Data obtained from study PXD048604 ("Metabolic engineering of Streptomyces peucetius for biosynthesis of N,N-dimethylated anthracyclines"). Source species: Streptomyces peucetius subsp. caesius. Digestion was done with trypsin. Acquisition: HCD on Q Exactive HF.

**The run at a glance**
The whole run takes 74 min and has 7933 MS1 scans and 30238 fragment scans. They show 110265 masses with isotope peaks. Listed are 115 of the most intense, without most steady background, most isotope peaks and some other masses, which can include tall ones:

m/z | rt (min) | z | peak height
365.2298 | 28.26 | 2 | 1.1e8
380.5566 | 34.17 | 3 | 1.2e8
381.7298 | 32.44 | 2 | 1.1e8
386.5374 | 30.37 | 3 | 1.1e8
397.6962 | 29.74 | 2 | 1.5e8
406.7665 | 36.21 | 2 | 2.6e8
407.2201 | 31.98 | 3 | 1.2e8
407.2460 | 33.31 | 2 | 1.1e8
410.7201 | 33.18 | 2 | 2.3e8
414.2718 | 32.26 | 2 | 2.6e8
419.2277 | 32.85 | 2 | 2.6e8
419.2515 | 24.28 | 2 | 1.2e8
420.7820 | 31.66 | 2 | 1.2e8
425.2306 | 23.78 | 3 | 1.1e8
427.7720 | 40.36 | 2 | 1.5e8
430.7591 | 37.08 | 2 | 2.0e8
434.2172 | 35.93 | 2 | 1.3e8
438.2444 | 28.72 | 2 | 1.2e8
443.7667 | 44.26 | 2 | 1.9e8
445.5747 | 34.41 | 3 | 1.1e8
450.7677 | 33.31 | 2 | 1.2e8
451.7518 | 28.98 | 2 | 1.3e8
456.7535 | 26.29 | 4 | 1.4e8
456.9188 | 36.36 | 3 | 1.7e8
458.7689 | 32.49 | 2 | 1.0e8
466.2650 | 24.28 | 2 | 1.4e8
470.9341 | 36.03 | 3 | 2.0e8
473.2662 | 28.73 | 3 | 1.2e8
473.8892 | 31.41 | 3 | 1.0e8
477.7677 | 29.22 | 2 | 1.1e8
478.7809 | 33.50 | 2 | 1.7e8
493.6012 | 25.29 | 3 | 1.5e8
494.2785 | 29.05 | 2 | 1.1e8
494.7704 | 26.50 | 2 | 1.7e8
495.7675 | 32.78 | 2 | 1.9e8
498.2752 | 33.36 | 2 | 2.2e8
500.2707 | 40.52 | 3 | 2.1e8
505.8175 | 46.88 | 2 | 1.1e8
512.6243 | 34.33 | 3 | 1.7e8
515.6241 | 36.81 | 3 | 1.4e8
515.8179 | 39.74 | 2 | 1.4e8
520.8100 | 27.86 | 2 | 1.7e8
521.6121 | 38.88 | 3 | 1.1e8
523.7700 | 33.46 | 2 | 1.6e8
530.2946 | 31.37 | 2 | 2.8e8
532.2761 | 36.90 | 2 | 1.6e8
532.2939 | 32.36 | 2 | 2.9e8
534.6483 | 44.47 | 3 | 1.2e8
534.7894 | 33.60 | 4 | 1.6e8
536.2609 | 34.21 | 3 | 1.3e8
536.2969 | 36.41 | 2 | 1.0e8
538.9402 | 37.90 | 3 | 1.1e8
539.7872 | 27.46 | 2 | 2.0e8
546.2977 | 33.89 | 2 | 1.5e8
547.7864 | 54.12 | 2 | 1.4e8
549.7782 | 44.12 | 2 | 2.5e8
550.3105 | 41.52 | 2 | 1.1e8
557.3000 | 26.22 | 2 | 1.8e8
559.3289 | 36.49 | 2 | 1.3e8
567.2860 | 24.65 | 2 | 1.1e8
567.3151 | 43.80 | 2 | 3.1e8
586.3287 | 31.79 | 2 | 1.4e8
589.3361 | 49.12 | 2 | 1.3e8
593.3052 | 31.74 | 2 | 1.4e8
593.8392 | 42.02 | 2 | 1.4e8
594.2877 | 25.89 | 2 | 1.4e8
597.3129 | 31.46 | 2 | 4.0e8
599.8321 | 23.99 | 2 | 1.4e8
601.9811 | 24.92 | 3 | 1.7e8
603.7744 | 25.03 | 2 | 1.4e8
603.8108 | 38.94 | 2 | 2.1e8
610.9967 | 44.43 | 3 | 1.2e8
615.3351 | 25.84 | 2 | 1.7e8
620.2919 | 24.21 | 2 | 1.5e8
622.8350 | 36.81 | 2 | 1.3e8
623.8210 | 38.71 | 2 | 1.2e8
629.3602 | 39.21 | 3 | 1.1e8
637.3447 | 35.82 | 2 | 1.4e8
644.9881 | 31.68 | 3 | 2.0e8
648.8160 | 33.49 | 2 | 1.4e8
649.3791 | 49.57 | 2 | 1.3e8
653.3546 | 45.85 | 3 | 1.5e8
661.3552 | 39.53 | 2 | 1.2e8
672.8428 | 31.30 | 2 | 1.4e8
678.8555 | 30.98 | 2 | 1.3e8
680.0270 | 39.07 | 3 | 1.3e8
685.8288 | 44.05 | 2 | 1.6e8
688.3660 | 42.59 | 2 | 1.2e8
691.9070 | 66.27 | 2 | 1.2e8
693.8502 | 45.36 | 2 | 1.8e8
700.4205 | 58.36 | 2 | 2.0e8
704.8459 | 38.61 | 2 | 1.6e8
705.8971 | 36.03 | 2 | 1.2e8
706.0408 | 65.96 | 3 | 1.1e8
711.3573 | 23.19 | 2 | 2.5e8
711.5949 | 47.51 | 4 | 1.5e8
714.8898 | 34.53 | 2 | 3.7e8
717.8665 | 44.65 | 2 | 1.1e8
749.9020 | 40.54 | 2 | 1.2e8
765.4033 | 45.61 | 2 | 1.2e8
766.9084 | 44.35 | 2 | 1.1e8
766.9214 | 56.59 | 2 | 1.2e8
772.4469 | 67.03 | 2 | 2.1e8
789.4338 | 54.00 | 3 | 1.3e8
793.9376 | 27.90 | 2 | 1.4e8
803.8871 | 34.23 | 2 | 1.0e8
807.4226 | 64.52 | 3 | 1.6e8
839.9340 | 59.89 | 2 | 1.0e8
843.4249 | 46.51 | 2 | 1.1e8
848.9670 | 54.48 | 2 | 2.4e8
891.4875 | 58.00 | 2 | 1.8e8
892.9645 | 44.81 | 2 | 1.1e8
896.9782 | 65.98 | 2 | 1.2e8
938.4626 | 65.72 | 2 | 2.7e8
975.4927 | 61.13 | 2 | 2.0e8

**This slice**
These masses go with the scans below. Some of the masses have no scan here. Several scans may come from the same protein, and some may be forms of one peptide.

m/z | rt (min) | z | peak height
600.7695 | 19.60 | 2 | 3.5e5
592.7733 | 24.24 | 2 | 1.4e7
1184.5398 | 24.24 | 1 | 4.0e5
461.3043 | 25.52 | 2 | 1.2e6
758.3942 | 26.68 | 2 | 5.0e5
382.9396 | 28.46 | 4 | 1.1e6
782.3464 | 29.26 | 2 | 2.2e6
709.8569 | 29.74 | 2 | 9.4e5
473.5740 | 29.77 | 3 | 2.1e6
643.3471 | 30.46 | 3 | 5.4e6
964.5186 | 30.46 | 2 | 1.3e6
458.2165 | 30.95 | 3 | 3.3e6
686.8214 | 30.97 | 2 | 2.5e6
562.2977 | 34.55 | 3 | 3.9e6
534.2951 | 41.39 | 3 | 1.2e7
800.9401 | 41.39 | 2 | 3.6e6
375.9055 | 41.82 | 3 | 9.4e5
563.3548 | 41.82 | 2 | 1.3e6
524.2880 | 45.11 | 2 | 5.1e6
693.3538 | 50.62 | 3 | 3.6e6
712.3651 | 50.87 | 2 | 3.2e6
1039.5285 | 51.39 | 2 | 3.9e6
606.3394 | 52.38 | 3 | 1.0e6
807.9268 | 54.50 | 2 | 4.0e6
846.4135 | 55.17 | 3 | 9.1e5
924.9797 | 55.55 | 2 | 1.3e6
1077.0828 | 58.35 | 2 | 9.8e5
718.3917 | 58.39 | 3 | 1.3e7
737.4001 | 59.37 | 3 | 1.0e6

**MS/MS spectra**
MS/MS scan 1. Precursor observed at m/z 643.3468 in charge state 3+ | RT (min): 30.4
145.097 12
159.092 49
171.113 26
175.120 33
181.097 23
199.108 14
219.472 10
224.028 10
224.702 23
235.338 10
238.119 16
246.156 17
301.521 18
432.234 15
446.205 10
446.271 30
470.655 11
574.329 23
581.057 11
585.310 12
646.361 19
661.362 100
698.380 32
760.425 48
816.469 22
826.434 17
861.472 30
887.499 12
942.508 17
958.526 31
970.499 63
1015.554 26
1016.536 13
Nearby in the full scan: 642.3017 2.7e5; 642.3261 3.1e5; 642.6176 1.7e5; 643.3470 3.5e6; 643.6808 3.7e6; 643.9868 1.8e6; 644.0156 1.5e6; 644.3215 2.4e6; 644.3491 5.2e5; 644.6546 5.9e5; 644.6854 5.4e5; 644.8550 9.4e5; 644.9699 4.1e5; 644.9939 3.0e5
Rank 1: IAERLDQSGPTVSQTVAR - 0.99
Ion assignments: 175.120 y1 | 246.156 y2 | 446.271 y4 | 574.329 y5 | 661.362 y6 | 760.425 y7 | 861.472 y8 | 958.526 y9 | 1015.554 y10 | 698.380 b6 | 826.434 b7 | 970.499 b9 | 171.113 int. VA | 181.097 int. PT-H2O | 199.108 int. PT

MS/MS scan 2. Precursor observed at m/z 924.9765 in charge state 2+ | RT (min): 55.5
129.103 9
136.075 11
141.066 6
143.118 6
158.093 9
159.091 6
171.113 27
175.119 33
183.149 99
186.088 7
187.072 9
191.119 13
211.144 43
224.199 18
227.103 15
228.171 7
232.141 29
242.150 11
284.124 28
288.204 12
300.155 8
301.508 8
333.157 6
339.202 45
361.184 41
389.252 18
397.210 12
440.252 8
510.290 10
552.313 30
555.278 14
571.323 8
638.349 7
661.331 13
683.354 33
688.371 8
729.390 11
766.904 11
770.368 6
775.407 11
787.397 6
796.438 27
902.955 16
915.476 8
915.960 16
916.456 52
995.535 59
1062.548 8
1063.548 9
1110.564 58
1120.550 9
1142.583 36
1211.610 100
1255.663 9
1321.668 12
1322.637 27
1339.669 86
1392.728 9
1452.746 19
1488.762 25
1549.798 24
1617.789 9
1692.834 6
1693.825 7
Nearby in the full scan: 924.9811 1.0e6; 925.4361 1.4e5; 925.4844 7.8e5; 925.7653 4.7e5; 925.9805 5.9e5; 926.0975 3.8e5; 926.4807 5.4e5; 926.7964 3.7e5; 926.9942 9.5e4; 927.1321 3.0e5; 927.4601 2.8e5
Rank 1: IGEPIQTDAQLMYTLR - 0.90
Ion assignments: 175.119 y1 | 288.204 y2 | 389.252 y3 | 552.313 y4 | 683.354 y5 | 796.438 y6 | 995.535 y8 | 1110.564 y9 | 1211.610 y10 | 1339.669 y11 | 1452.746 y12 | 1549.798 y13 | 775.407 y13²⁺ | 171.113 b2 | 300.155 b3 | 397.210 b4 | 510.290 b5 | 638.349 b6 | 158.093 y1-NH3 | 1321.668 y11-H2O | 1322.637 y11-NH3 | 661.331 y11-H2O²⁺ | 143.118 a2 | 183.149 int. PI-CO | 187.072 int. GE | 211.144 int. PI | 227.103 int. EP | 242.150 int. IQ | 284.124 int. GEP | 339.202 int. PIQ | 440.252 int. PIQT | 555.278 int. PIQTD | 136.075 imm. Y

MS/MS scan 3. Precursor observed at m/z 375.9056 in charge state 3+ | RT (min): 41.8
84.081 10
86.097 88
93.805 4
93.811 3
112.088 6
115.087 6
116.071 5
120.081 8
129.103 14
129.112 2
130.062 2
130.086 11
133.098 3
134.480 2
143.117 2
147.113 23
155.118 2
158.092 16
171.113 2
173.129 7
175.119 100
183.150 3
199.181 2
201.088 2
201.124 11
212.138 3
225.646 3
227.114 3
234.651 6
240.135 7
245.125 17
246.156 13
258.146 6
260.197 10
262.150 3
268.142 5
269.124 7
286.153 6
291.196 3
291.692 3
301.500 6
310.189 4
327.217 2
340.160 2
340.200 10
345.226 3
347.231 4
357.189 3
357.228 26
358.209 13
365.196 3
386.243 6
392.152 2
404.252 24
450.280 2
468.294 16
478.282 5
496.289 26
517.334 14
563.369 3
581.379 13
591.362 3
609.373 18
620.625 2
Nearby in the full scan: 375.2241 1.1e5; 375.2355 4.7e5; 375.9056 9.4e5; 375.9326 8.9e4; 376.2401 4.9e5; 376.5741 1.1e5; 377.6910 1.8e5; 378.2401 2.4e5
Rank 1: ERPLLLGSLK - 0.99
Ion assignments: 147.113 y1 | 260.197 y2 | 347.231 y3 | 404.252 y4 | 517.334 y5 | 286.153 b2 | 496.289 b4 | 609.373 b5 | 129.103 y1-H2O | 130.086 y1-NH3 | 386.243 y4-H2O | 268.142 b2-H2O | 269.124 b2-NH3 | 365.196 b3-H2O | 478.282 b4-H2O | 240.135 b4-NH3²⁺ | 591.362 b5-H2O | 468.294 a4 | 581.379 a5 | 143.117 int. LG-CO | 171.113 int. LG | 173.129 int. SL-CO | 201.124 int. SL | 258.146 int. LGS | 84.081 imm. K-NH3 | 86.097 imm. L/I | 112.088 imm. R-NH3 | 129.112 imm. R

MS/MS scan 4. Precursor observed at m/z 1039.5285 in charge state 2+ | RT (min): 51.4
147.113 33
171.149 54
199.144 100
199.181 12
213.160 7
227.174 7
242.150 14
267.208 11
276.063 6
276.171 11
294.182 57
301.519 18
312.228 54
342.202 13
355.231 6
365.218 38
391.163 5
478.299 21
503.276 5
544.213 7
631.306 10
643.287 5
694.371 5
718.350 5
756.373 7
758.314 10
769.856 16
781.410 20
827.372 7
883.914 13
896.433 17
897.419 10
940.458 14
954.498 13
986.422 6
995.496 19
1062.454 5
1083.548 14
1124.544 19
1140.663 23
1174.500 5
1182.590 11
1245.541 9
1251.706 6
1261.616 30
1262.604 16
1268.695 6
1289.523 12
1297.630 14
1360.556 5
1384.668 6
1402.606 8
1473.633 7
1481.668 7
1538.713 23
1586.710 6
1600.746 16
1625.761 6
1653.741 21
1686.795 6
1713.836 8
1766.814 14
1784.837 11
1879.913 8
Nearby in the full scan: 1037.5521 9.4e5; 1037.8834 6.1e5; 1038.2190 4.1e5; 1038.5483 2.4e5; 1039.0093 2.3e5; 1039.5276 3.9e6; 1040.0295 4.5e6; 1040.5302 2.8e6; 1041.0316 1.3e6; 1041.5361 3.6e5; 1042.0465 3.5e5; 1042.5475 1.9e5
Rank 1: VVLLDGGYHEVDSSELAFK - 0.99
Ion assignments: 147.113 y1 | 294.182 y2 | 365.218 y3 | 478.299 y4 | 694.371 y6 | 781.410 y7 | 896.433 y8 | 995.496 y9 | 1124.544 y10 | 1261.616 y11 | 631.306 y11²⁺ | 1481.668 y13 | 1538.713 y14 | 769.856 y14²⁺ | 1653.741 y15 | 827.372 y15²⁺ | 1766.814 y16 | 883.914 y16²⁺ | 1879.913 y17 | 940.458 y17²⁺ | 199.144 b2 | 312.228 b3 | 954.498 b9 | 1083.548 b10 | 1297.630 b12 | 1384.668 b13 | 1600.746 b15 | 1713.836 b16 | 1784.837 b17 | 276.171 y2-H2O | 171.149 a2 | 199.181 int. LL-CO | 213.160 int. VL | 227.174 int. LL | 342.202 int. LLD

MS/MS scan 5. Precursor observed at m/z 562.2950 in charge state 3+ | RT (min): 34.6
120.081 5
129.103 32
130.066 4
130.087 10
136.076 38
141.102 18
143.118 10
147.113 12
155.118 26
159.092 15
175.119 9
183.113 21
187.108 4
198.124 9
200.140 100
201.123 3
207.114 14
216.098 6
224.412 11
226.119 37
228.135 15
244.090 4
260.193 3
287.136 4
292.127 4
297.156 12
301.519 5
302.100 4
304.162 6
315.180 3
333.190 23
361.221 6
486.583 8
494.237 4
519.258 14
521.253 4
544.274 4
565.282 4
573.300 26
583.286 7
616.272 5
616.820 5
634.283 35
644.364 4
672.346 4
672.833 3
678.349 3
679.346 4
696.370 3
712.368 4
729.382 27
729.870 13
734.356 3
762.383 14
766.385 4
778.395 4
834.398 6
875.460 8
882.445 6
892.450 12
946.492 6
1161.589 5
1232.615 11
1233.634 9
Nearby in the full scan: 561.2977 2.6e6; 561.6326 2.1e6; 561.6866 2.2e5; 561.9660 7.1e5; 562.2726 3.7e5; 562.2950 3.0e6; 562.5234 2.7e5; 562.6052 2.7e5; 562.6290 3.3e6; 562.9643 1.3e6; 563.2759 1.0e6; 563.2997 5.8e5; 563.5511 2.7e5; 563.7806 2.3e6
Rank 1: NIPQANTALKN(deam)GEWK - 0.99
Ion assignments: 147.113 y1 | 333.190 y2 | 519.258 y4 | 634.283 y5 | 762.383 y6 | 875.460 y7 | 946.492 y8 | 1161.589 y10 | 1232.615 y11 | 616.820 y11²⁺ | 729.382 y13²⁺ | 486.583 y13³⁺ | 228.135 b2 | 129.103 y1-H2O | 130.087 y1-NH3 | 315.180 y2-H2O | 616.272 y5-H2O | 672.346 y12-NH3²⁺ | 200.140 a2 | 198.124 int. PQ-CO | 216.098 int. NT | 226.119 int. PQ | 287.136 int. ANT | 297.156 int. PQA | 302.100 int. N(deam)GE | 583.286 int. PQANTA | 159.092 imm. W

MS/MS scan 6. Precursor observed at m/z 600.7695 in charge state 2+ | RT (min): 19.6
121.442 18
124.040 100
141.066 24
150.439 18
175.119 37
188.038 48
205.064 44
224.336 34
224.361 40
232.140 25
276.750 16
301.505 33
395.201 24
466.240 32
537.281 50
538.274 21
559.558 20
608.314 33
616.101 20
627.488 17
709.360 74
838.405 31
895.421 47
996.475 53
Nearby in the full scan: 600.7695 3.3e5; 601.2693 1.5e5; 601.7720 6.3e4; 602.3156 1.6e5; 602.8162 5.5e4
Rank 1: GM(ox)TGETAAAYGR - 0.99
Ion assignments: 175.119 y1 | 232.140 y2 | 395.201 y3 | 466.240 y4 | 537.281 y5 | 608.314 y6 | 709.360 y7 | 838.405 y8 | 895.421 y9 | 996.475 y10 | 205.064 b2 | 141.066 b2-CH4SO

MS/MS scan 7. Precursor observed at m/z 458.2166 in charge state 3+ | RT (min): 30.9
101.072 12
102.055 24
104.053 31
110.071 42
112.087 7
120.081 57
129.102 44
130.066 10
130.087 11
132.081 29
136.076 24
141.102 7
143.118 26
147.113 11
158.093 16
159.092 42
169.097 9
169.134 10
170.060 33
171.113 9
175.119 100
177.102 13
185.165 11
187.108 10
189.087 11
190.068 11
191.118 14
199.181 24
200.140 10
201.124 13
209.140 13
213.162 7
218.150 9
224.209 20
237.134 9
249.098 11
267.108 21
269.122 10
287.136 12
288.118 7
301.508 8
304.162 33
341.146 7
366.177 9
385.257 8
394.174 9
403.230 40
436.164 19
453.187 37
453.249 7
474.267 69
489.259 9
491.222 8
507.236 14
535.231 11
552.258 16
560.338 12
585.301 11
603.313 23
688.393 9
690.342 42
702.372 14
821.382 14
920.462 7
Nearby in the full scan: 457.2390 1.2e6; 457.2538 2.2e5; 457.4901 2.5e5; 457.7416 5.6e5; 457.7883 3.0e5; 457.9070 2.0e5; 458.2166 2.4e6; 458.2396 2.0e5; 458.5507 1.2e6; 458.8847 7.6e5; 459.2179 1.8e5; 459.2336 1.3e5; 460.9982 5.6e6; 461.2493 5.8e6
Rank 1: WEHVMSEAVER - 0.99
Ion assignments: 175.119 y1 | 304.162 y2 | 403.230 y3 | 474.267 y4 | 603.313 y5 | 690.342 y6 | 821.382 y7 | 453.187 b3 | 552.258 b4 | 158.093 y1-NH3 | 287.136 y2-NH3 | 585.301 y5-H2O | 143.118 int. AV-CO | 171.113 int. AV | 209.140 int. HV-CO | 237.134 int. HV | 249.098 int. EH-H2O | 267.108 int. EH | 288.118 int. SEA | 366.177 int. EHV | 102.055 imm. E | 104.053 imm. M | 110.071 imm. H | 112.087 imm. R-NH3 | 159.092 imm. W

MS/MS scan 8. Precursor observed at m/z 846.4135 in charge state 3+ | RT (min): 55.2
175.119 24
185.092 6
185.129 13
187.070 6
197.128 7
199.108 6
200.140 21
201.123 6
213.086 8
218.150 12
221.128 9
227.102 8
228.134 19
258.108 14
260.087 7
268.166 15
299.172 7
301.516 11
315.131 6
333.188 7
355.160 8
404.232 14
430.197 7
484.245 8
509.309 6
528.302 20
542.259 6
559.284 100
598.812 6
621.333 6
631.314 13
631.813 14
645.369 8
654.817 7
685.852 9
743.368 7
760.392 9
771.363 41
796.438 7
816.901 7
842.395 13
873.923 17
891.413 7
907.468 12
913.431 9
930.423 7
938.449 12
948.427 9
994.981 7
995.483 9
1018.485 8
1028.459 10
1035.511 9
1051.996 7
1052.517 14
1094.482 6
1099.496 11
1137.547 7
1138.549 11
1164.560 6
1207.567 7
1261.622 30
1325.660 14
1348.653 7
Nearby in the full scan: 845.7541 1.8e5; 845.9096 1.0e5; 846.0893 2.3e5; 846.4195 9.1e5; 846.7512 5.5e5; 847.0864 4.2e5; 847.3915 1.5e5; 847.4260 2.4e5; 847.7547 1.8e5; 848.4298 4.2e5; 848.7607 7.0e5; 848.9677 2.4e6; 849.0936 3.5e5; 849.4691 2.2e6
Rank 1: GPIGLAGVMGGANTEIADAAPDPETGR - 0.90
Ion assignments: 175.119 y1 | 333.188 y3 | 559.284 y5 | 771.363 y7 | 842.395 y8 | 913.431 y9 | 1028.459 y10 | 1099.496 y11 | 268.166 b3 | 509.309 b6 | 796.438 b9 | 1325.660 b15 | 542.259 y5-NH3 | 228.134 int. AGV | 258.108 int. ADA | 299.172 int. GLAG | 355.160 int. DAAP

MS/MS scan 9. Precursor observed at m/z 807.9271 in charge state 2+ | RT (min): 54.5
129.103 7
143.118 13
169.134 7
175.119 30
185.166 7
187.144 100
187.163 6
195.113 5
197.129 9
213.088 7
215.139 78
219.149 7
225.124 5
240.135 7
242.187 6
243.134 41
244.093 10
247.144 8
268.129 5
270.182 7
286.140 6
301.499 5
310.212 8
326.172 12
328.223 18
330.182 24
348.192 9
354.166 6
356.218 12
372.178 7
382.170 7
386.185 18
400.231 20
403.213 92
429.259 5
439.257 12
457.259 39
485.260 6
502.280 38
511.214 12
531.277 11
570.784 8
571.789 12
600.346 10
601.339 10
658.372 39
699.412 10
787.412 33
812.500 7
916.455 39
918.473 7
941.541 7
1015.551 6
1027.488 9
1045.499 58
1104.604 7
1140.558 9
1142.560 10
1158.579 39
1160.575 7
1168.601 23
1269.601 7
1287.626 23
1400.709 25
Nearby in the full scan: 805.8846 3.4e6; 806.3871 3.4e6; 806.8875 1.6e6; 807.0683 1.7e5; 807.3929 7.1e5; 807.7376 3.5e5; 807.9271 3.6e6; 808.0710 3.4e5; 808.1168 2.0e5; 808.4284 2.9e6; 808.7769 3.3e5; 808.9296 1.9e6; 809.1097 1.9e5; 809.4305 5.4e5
Rank 1: TILELEEEGVVPMR - 0.99
Ion assignments: 175.119 y1 | 403.213 y3 | 502.280 y4 | 658.372 y6 | 787.412 y7 | 916.455 y8 | 1045.499 y9 | 1158.579 y10 | 1287.626 y11 | 1400.709 y12 | 215.139 b2 | 328.223 b3 | 386.185 y3-NH3 | 1027.488 y9-H2O | 570.784 y10-H2O²⁺ | 197.129 b2-H2O | 310.212 b3-H2O | 439.257 b4-H2O | 187.144 a2 | 225.124 int. LE-H2O | 243.134 int. LE | 268.129 int. EGV-H2O | 286.140 int. EGV | 354.166 int. ELE-H2O | 356.218 int. ILE | 372.178 int. ELE | 485.260 int. LELE

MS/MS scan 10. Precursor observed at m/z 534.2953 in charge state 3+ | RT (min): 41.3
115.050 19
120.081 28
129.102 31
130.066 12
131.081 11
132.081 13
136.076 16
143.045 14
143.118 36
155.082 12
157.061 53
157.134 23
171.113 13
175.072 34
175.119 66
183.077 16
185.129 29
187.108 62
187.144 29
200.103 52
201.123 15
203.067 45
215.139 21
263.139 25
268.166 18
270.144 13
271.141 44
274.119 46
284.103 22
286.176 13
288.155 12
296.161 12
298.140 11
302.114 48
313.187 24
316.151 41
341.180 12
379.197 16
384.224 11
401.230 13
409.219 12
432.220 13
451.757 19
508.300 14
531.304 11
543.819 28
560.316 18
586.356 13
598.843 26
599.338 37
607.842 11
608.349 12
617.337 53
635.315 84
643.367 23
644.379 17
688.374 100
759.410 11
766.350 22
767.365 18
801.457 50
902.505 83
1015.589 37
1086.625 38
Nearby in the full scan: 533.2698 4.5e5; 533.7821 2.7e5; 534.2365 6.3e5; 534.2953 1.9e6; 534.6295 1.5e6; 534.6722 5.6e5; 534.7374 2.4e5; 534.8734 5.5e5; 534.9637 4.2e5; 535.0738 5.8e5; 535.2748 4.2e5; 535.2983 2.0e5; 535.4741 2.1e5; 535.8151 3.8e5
Rank 1: SDLAQALTIAGKQER - 0.99
Ion assignments: 175.119 y1 | 432.220 y3 | 560.316 y4 | 617.337 y5 | 688.374 y6 | 801.457 y7 | 401.230 y7²⁺ | 902.505 y8 | 451.757 y8²⁺ | 1015.589 y9 | 508.300 y9²⁺ | 1086.625 y10 | 543.819 y10²⁺ | 607.842 y11²⁺ | 643.367 y12²⁺ | 203.067 b2 | 316.151 b3 | 598.843 y11-H2O²⁺ | 599.338 y11-NH3²⁺ | 298.140 b3-H2O | 175.072 a2 | 288.155 a3 | 157.134 int. LA-CO | 185.129 int. LA | 187.144 int. LT-CO | 200.103 int. AQ | 215.139 int. LT | 268.166 int. ALT-H2O | 271.141 int. AQA | 286.176 int. ALT | 313.187 int. LAQ | 384.224 int. LAQA | 608.349 y11²⁺ isotope

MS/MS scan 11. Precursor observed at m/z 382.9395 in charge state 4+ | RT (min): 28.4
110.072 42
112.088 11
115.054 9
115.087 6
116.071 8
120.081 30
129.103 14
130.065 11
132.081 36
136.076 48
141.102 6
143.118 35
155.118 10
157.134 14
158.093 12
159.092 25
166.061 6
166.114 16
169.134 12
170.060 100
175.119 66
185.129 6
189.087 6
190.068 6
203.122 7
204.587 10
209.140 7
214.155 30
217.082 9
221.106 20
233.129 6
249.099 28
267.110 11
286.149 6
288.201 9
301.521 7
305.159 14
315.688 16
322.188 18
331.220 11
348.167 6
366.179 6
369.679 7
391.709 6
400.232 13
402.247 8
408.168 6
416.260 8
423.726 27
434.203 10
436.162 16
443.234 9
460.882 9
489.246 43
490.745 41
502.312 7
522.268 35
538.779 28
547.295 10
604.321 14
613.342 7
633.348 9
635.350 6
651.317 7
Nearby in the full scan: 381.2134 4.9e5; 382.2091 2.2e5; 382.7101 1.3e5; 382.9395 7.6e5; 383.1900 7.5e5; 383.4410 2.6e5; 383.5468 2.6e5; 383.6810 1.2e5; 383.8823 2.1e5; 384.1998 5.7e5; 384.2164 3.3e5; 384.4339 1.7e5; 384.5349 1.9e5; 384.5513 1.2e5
Rank 1: WEHVMSEAVERR - 0.99
Ion assignments: 175.119 y1 | 331.220 y2 | 166.114 y2²⁺ | 315.688 y5²⁺ | 423.726 y7²⁺ | 489.246 y8²⁺ | 538.779 y9²⁺ | 158.093 y1-NH3 | 443.234 y3-NH3 | 613.342 y5-NH3 | 348.167 int. EHV-H2O | 366.179 int. EHV | 110.072 imm. H | 112.088 imm. R-NH3 | 159.092 imm. W

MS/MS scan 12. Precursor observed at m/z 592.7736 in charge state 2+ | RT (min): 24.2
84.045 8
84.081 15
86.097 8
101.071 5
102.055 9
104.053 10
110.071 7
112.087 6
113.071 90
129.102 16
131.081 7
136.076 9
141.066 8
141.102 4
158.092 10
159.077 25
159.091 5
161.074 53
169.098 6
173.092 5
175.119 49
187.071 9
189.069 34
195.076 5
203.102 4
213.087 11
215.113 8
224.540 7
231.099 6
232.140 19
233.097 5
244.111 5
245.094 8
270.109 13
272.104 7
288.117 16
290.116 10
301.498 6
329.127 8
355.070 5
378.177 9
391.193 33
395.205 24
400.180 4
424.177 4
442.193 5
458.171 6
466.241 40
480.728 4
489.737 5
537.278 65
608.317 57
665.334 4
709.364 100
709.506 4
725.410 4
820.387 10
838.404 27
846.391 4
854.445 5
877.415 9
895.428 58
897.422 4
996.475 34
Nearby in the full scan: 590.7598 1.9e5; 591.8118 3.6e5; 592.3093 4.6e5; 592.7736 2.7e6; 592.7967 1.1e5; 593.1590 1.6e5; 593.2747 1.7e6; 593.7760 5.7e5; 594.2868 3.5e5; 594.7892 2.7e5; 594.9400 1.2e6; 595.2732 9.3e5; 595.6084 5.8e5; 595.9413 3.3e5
Relative to scan 6, this peptide measures about 15.99 Da lighter. Shared peaks include scan 6's y3, y4, y5, y6, y7, y8, y9 and y10. Moved by the same mass: scan 6's b2 to 189.069.
Rank 1: GMTGETAAAYGR - 0.99
Ion assignments: 175.119 y1 | 232.140 y2 | 395.205 y3 | 466.241 y4 | 537.278 y5 | 608.317 y6 | 709.364 y7 | 838.404 y8 | 895.428 y9 | 996.475 y10 | 189.069 b2 | 290.116 b3 | 158.092 y1-NH3 | 215.113 y2-NH3 | 378.177 y3-NH3 | 877.415 y9-H2O | 489.737 y10-H2O²⁺ | 272.104 b3-H2O | 329.127 b4-H2O | 458.171 b5-H2O | 161.074 a2 | 131.081 int. TG-CO | 141.066 int. TG-H2O | 159.077 int. TG | 173.092 int. TA | 187.071 int. GE | 203.102 int. ET-CO | 213.087 int. ET-H2O | 231.099 int. ET | 233.097 int. MT | 270.109 int. TGE-H2O | 288.117 int. TGE | 84.045 imm. E-H2O | 102.055 imm. E | 104.053 imm. M | 112.087 imm. R-NH3 | 136.076 imm. Y

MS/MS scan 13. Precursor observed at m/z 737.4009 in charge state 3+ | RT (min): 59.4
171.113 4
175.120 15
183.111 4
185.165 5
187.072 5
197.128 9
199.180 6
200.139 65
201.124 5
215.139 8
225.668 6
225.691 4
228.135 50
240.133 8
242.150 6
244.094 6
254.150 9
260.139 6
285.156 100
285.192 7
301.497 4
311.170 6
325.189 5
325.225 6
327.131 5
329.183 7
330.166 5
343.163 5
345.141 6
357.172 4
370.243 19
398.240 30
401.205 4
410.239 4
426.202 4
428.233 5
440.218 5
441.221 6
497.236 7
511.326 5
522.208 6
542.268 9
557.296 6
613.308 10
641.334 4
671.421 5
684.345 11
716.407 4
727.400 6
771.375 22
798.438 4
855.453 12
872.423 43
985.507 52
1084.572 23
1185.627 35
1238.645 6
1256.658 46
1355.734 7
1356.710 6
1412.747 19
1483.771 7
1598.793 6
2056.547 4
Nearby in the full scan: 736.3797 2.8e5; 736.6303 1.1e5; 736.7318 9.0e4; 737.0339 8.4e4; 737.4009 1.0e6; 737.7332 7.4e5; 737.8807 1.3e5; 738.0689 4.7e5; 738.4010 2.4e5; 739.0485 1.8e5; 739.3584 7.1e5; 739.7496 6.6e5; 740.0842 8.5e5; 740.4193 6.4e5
Rank 1: (cam)-VAGILTDAGVATVITSAATHER - 0.75 / other - 0.25
Ion assignments: 175.120 y1 | 441.221 y3 | 542.268 y4 | 613.308 y5 | 684.345 y6 | 771.375 y7 | 872.423 y8 | 985.507 y9 | 1084.572 y10 | 1185.627 y11 | 1256.658 y12 | 1355.734 y13 | 1412.747 y14 | 1483.771 y15 | 228.135 b2 | 285.156 b3 | 398.240 b4 | 511.326 b5 | 727.400 b7 | 798.438 b8 | 855.453 b9 | 1238.645 y12-H2O | 200.139 a2 | 370.243 a4 | 171.113 int. GI | 183.111 int. TV-H2O | 187.072 int. DA | 197.128 int. LT-H2O | 201.124 int. TV | 215.139 int. LT | 242.150 int. AGI | 244.094 int. DAG | 329.183 int. GVAT | 330.166 int. LTD | 343.163 int. DAGV | 345.141 int. TDAG | 401.205 int. LTDA

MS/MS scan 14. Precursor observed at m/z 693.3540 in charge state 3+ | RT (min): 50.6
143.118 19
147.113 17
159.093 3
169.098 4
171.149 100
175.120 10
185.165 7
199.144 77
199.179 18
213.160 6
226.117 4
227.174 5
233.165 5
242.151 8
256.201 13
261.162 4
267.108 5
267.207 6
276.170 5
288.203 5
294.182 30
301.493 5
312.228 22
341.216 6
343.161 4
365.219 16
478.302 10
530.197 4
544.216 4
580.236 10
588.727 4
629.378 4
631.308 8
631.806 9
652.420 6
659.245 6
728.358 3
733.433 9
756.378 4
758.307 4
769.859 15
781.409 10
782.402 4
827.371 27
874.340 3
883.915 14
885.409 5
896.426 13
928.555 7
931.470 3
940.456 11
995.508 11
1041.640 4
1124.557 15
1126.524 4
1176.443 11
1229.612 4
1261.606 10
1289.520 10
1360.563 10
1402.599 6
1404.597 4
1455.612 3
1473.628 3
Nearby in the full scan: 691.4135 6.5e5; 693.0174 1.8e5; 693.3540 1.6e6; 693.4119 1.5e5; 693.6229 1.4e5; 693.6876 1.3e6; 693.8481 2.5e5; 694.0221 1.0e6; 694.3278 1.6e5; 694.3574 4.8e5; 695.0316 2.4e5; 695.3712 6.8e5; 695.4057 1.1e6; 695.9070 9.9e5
The same neutral mass as scan 4, at another charge. The peaks in common include that scan's y9, y10, y11, y11²⁺, y14²⁺, y15²⁺, y16²⁺ and y17²⁺.
Rank 1: VVLLDGGYHEVDSSELAFK - 0.99
Ion assignments: 147.113 y1 | 294.182 y2 | 365.219 y3 | 478.302 y4 | 781.409 y7 | 995.508 y9 | 1124.557 y10 | 1261.606 y11 | 631.308 y11²⁺ | 769.859 y14²⁺ | 827.371 y15²⁺ | 883.915 y16²⁺ | 940.456 y17²⁺ | 199.144 b2 | 312.228 b3 | 276.170 y2-H2O | 171.149 a2 | 185.165 int. VL-CO | 199.179 int. LL-CO | 213.160 int. VL | 227.174 int. LL | 267.108 int. HE | 343.161 int. LDGG | 631.806 y11²⁺ isotope

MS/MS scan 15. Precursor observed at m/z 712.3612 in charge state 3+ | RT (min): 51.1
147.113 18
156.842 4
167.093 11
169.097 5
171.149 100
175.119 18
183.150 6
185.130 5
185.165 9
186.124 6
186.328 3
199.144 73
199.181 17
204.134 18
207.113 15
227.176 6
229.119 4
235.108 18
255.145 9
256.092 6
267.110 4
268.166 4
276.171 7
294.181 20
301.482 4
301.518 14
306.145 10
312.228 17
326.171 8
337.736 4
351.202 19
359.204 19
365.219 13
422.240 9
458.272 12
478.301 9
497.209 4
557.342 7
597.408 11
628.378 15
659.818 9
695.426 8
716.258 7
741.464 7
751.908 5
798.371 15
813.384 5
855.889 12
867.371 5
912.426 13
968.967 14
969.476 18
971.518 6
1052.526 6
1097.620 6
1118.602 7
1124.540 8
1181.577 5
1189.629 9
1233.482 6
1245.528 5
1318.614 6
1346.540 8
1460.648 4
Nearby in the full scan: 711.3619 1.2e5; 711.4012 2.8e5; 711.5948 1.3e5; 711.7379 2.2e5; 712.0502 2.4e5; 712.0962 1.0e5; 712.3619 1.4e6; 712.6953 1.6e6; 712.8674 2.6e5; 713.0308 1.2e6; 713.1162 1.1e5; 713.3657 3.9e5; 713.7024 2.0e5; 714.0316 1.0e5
Rank 1: VVLLDGGYHEVDSSE(cam)LAFK - 0.35 / VVLLDGGYHEVD(cam)SSELAFK - 0.30 / VVLLDGGYH(cam)EVDSSELAFK - 0.05 / other - 0.30
Ion assignments for the leading candidate: 147.113 y1 | 294.181 y2 | 365.219 y3 | 478.301 y4 | 1052.526 y9 | 1181.577 y10 | 659.818 y11²⁺ | 798.371 y14²⁺ | 855.889 y15²⁺ | 912.426 y16²⁺ | 968.967 y17²⁺ | 199.144 b2 | 312.228 b3 | 276.171 y2-H2O | 171.149 a2 | 185.130 int. LA | 199.181 int. LL-CO | 227.176 int. LL | 229.119 int. LD | 267.110 int. HE | 969.476 y17²⁺ isotope

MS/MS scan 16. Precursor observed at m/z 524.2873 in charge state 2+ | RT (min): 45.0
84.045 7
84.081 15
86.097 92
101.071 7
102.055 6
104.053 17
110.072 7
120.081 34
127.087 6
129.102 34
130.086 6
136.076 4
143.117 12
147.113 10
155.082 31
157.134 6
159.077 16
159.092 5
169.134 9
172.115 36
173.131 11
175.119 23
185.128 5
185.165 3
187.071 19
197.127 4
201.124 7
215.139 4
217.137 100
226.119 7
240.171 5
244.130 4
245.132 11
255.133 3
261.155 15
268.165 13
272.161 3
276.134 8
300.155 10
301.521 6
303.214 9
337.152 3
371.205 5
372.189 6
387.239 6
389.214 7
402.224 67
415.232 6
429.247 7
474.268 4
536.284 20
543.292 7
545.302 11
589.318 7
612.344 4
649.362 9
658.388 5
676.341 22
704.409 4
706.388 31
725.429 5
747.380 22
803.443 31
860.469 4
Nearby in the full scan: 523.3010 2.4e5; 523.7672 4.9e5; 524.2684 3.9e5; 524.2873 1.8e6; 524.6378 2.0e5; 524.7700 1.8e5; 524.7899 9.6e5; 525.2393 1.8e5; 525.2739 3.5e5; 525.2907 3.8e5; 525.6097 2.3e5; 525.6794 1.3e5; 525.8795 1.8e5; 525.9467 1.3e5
Rank 1: MIPGIFQNK - 0.99
Ion assignments: 147.113 y1 | 261.155 y2 | 389.214 y3 | 536.284 y4 | 649.362 y5 | 706.388 y6 | 803.443 y7 | 402.224 y7²⁺ | 245.132 b2 | 129.102 y1-H2O | 130.086 y1-NH3 | 244.130 y2-NH3 | 371.205 y3-H2O | 372.189 y3-NH3 | 217.137 a2 | 127.087 int. PG-CO | 155.082 int. PG | 268.165 int. IPG | 276.134 int. FQ | 415.232 int. PGIF | 543.292 int. PGIFQ | 84.045 imm. Q-NH3 | 84.081 imm. K-NH3 | 86.097 imm. L/I | 101.071 imm. Q | 104.053 imm. M | 120.081 imm. F

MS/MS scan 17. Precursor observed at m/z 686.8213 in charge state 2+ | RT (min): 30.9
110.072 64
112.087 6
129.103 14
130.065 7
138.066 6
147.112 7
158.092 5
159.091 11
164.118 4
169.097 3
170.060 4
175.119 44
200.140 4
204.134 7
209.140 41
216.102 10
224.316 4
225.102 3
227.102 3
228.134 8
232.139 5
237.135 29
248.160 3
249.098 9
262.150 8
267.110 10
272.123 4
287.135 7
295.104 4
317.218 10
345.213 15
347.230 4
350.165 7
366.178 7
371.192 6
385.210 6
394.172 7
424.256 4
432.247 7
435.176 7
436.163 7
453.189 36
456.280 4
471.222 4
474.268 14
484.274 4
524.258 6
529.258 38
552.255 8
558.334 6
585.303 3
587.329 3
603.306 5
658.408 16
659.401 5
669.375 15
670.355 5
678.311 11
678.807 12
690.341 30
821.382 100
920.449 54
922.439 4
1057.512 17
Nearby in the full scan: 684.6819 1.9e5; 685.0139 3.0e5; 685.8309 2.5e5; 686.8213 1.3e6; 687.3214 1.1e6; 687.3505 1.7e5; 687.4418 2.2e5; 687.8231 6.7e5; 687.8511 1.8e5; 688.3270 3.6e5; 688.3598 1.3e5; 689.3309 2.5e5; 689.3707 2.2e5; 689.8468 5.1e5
Same neutral mass as scan 7, in a different charge state and at about the same time. The peaks in common include that scan's b3, b4, y1, y4, y5, y6 and y7.
Rank 1: WEHVMSEAVER - 0.99
Ion assignments: 175.119 y1 | 474.268 y4 | 603.306 y5 | 690.341 y6 | 821.382 y7 | 920.449 y8 | 1057.512 y9 | 529.258 y9²⁺ | 453.189 b3 | 552.255 b4 | 158.092 y1-NH3 | 287.135 y2-NH3 | 585.303 y5-H2O | 435.176 b3-H2O | 524.258 a4 | 678.311 precursor-NH3²⁺ | 209.140 int. HV-CO | 237.135 int. HV | 249.098 int. EH-H2O | 267.110 int. EH | 366.178 int. EHV | 110.072 imm. H | 112.087 imm. R-NH3 | 159.091 imm. W | 678.807 precursor-NH3²⁺ isotope

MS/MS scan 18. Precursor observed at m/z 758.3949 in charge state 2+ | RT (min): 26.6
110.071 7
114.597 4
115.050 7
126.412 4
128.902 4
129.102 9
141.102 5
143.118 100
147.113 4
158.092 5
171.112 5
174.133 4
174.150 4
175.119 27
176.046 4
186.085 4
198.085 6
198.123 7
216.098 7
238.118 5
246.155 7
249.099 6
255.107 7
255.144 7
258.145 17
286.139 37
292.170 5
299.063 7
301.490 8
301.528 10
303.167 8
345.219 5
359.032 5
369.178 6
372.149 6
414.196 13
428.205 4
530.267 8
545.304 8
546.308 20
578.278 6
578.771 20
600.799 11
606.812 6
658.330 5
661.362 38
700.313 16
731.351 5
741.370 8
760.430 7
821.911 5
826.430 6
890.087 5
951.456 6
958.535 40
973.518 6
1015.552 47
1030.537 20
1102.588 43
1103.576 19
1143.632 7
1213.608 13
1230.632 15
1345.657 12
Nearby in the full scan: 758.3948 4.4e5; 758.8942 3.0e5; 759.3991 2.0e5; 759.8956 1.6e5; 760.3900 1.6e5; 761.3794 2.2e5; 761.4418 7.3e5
Compared with scan 1, this peptide measures about 412.24 Da lighter. The peaks in common include that scan's y1, y2, y6, y7, y9 and y10. Shifted by that mass: scan 1's b6 to 286.139 (b2 here), b7 to 414.196 (b3 here).
Rank 1: (cam)-LDQSGPTVSQTVAR - 0.85 / other - 0.15
Ion assignments: 175.119 y1 | 246.155 y2 | 345.219 y3 | 661.362 y6 | 760.430 y7 | 958.535 y9 | 1015.552 y10 | 1102.588 y11 | 1230.632 y12 | 1345.657 y13 | 171.112 b1 | 286.139 b2 | 414.196 b3 | 158.092 y1-NH3 | 1213.608 y12-NH3 | 606.812 y12-H2O²⁺ | 143.118 a1 | 258.145 a2 | 198.085 int. QS-H2O | 216.098 int. QS

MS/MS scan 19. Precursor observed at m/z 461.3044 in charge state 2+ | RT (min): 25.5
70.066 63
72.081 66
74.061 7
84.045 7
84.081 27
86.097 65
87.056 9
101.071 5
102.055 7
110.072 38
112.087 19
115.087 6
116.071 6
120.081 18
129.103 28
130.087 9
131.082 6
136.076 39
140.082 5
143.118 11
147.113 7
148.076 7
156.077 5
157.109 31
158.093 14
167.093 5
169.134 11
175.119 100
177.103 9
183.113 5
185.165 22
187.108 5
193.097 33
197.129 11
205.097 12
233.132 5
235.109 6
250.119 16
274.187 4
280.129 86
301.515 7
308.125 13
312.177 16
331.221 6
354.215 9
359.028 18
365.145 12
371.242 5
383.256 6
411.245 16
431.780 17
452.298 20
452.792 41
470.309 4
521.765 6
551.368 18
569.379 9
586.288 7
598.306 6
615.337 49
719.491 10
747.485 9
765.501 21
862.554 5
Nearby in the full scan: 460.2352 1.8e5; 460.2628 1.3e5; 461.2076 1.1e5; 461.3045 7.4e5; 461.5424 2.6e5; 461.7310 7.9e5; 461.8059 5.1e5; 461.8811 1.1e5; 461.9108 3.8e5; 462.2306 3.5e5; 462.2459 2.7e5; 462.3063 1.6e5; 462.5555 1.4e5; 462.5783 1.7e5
Rank 1: RPVVVPVR - 0.99
Ion assignments: 175.119 y1 | 274.187 y2 | 371.242 y3 | 470.309 y4 | 569.379 y5 | 765.501 y7 | 383.256 y7²⁺ | 452.298 b4 | 551.368 b5 | 747.485 b7 | 157.109 y1-H2O | 158.093 y1-NH3 | 354.215 y3-NH3 | 719.491 a7 | 452.792 precursor-NH3²⁺ | 70.066 imm. P | 72.081 imm. V | 112.087 imm. R-NH3

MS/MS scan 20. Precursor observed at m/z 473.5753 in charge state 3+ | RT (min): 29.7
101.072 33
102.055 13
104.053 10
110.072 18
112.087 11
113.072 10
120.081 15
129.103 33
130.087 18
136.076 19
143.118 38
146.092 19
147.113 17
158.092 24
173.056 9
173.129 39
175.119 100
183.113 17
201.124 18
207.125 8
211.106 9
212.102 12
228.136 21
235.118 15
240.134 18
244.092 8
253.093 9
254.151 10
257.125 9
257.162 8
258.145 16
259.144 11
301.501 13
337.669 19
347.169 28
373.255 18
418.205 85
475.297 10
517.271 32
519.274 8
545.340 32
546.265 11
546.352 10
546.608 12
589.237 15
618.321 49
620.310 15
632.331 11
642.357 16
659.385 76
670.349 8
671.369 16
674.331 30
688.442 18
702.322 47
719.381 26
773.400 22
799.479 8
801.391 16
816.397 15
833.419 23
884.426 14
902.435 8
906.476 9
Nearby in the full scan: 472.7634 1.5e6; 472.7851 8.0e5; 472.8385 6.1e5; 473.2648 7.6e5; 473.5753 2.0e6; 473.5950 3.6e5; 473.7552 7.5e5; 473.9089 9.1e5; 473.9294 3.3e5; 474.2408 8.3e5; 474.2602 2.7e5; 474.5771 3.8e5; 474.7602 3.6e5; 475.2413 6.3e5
Rank 1: MERDGLVTVAGDR - 0.99
Ion assignments: 175.119 y1 | 347.169 y3 | 418.205 y4 | 517.271 y5 | 259.144 y5²⁺ | 618.321 y6 | 589.237 b5 | 702.322 b6 | 801.391 b7 | 902.435 b8 | 158.092 y1-NH3 | 884.426 b8-H2O | 674.331 a6 | 773.400 a7 | 228.136 int. VAG | 244.092 int. AGD | 102.055 imm. E | 104.053 imm. M | 112.087 imm. R-NH3

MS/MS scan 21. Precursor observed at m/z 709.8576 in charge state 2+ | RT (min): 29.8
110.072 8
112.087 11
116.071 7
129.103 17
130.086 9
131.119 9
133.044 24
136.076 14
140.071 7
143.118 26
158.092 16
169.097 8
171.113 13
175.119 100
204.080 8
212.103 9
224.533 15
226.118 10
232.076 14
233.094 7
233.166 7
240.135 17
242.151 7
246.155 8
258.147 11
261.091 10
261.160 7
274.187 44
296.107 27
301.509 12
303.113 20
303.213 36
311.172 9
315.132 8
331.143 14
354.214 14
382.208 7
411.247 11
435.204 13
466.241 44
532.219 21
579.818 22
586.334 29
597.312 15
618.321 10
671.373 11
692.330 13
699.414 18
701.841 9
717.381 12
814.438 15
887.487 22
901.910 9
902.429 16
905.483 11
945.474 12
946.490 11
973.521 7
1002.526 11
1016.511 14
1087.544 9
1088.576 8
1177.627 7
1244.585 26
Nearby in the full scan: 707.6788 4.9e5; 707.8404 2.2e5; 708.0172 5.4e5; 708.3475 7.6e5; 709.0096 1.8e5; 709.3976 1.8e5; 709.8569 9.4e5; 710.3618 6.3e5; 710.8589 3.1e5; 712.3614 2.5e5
The same neutral mass as scan 20, in a different charge state and at about the same time. Shared peaks include that scan's b8, y1 and y6.
Rank 1: MERDGLVTVAGDR - 0.85 / MERDGLVAVASDR - 0.15
Ion assignments for the leading candidate: 175.119 y1 | 618.321 y6 | 717.381 y7 | 887.487 y9 | 1002.526 y10 | 579.818 y11²⁺ | 261.091 b2 | 532.219 b4 | 902.429 b8 | 1244.585 b12 | 158.092 y1-NH3 | 233.094 a2 | 112.087 imm. R-NH3

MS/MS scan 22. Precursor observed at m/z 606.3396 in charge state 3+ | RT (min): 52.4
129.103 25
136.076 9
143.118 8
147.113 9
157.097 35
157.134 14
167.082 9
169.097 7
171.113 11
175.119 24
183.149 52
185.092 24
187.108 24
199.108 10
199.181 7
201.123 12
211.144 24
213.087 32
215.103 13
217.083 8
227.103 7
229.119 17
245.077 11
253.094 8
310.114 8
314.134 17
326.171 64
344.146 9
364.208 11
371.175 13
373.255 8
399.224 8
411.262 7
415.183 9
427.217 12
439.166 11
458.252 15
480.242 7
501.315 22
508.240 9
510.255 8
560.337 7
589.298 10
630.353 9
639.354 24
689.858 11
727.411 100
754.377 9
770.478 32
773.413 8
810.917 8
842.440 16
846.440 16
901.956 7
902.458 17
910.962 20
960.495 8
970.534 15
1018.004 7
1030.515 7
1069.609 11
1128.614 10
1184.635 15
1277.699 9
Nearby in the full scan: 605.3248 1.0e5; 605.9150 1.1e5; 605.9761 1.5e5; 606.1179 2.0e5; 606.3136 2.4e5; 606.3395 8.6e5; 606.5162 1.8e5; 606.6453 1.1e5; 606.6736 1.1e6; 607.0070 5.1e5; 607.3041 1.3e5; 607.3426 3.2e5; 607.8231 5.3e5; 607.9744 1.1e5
Rank 1: TPDLIPLC(cam)HPLAVSGVK - 0.90
Ion assignments: 147.113 y1 | 560.337 y6 | 770.478 y8 | 1277.699 y12 | 639.354 y12²⁺ | 199.108 b2 | 314.134 b3 | 427.217 b4 | 129.103 y1-H2O | 187.108 y4-NH3²⁺ | 630.353 y12-H2O²⁺ | 171.113 a2 | 399.224 a4

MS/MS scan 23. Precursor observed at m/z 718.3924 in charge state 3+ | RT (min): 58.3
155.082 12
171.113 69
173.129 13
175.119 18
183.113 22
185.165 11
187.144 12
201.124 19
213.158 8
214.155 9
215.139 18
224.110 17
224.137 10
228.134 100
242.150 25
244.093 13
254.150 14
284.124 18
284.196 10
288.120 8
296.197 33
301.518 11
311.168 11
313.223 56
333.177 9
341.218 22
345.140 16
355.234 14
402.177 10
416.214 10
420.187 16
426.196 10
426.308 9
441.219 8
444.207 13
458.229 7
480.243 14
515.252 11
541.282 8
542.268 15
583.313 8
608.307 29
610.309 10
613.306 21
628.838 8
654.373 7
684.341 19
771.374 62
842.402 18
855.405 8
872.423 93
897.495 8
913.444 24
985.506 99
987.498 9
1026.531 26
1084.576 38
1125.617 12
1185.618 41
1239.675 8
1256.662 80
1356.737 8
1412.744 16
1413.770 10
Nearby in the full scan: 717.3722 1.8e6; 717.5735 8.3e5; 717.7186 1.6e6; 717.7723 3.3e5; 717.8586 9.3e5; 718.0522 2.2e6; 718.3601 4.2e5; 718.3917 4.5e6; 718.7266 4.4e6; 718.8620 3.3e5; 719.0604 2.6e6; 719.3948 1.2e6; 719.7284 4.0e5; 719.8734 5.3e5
Rank 1: VAGILTDAGVATVITSAATHER - 0.99
Ion assignments: 175.119 y1 | 441.219 y3 | 542.268 y4 | 613.306 y5 | 684.341 y6 | 771.374 y7 | 872.423 y8 | 985.506 y9 | 1084.576 y10 | 1185.618 y11 | 1256.662 y12 | 628.838 y12²⁺ | 1412.744 y14 | 171.113 b2 | 228.134 b3 | 341.218 b4 | 855.405 y8-NH3 | 313.223 a4 | 173.129 int. TV-CO | 183.113 int. TV-H2O | 185.165 int. VI-CO | 187.144 int. LT-CO | 201.124 int. TV | 213.158 int. VI | 215.139 int. LT | 242.150 int. AGI | 244.093 int. DAG | 284.196 int. GIL | 288.120 int. TDA | 345.140 int. TDAG | 355.234 int. AGIL

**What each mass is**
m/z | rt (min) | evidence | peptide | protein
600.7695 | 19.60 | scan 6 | GM(ox)TGETAAAYGR | NarK/NasA family nitrate transporter (A0ABY6I9F9)
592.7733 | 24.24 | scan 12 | GMTGETAAAYGR | NarK/NasA family nitrate transporter (A0ABY6I9F9)
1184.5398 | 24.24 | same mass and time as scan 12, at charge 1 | GMTGETAAAYGR | NarK/NasA family nitrate transporter (A0ABY6I9F9)
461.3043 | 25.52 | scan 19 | RPVVVPVR | NarK/NasA family nitrate transporter (A0ABY6I9F9)
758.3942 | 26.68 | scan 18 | (cam)-LDQSGPTVSQTVAR | Metal-dependent transcriptional regulator (A0ABY6I7T7)
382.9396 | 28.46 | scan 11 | WEHVMSEAVERR | Metal-dependent transcriptional regulator (A0ABY6I7T7)
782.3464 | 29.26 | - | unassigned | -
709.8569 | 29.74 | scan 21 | MERDGLVTVAGDR | Metal-dependent transcriptional regulator (A0ABY6I7T7)
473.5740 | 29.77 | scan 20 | MERDGLVTVAGDR | Metal-dependent transcriptional regulator (A0ABY6I7T7)
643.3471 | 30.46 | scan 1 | IAERLDQSGPTVSQTVAR | Metal-dependent transcriptional regulator (A0ABY6I7T7)
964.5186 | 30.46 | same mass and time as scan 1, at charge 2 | IAERLDQSGPTVSQTVAR | Metal-dependent transcriptional regulator (A0ABY6I7T7)
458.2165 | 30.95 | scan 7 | WEHVMSEAVER | Metal-dependent transcriptional regulator (A0ABY6I7T7)
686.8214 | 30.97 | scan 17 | WEHVMSEAVER | Metal-dependent transcriptional regulator (A0ABY6I7T7)
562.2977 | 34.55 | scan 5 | NIPQANTALKN(deam)GEWK | -
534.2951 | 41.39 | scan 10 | SDLAQALTIAGKQER | -
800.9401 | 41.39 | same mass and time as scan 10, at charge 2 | SDLAQALTIAGKQER | -
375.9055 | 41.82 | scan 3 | ERPLLLGSLK | -
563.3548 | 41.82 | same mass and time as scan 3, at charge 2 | ERPLLLGSLK | -
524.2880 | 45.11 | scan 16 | MIPGIFQNK | NarK/NasA family nitrate transporter (A0ABY6I9F9)
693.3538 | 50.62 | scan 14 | VVLLDGGYHEVDSSELAFK | -
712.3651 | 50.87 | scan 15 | VVLLDGGYHEVDSSE(cam)LAFK (only a guess) | -
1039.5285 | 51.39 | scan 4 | VVLLDGGYHEVDSSELAFK | -
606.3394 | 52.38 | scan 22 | TPDLIPLC(cam)HPLAVSGVK | -
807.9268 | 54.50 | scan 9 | TILELEEEGVVPMR | Metal-dependent transcriptional regulator (A0ABY6I7T7)
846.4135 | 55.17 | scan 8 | GPIGLAGVMGGANTEIADAAPDPETGR | -
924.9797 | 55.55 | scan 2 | IGEPIQTDAQLMYTLR | Metal-dependent transcriptional regulator (A0ABY6I7T7)
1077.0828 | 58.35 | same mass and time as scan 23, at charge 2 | VAGILTDAGVATVITSAATHER | -
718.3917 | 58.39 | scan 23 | VAGILTDAGVATVITSAATHER | -
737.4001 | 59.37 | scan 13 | (cam)-VAGILTDAGVATVITSAATHER (uncertain) | -

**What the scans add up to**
- Scans 1, 2, 7, 9, 11, 17, 18, 20 and 21: 7 peptides of Metal-dependent transcriptional regulator (OGH68_15805, A0ABY6I7T7). These scans cover residues 14-27, 30-60, 104-115 and 172-187 of its 230 residues.
- Scans 6, 12, 16 and 19: 3 peptides of NarK/NasA family nitrate transporter (OGH68_13485, A0ABY6I9F9). These scans cover residues 344-352, 357-368 and 428-435 of its 450 residues.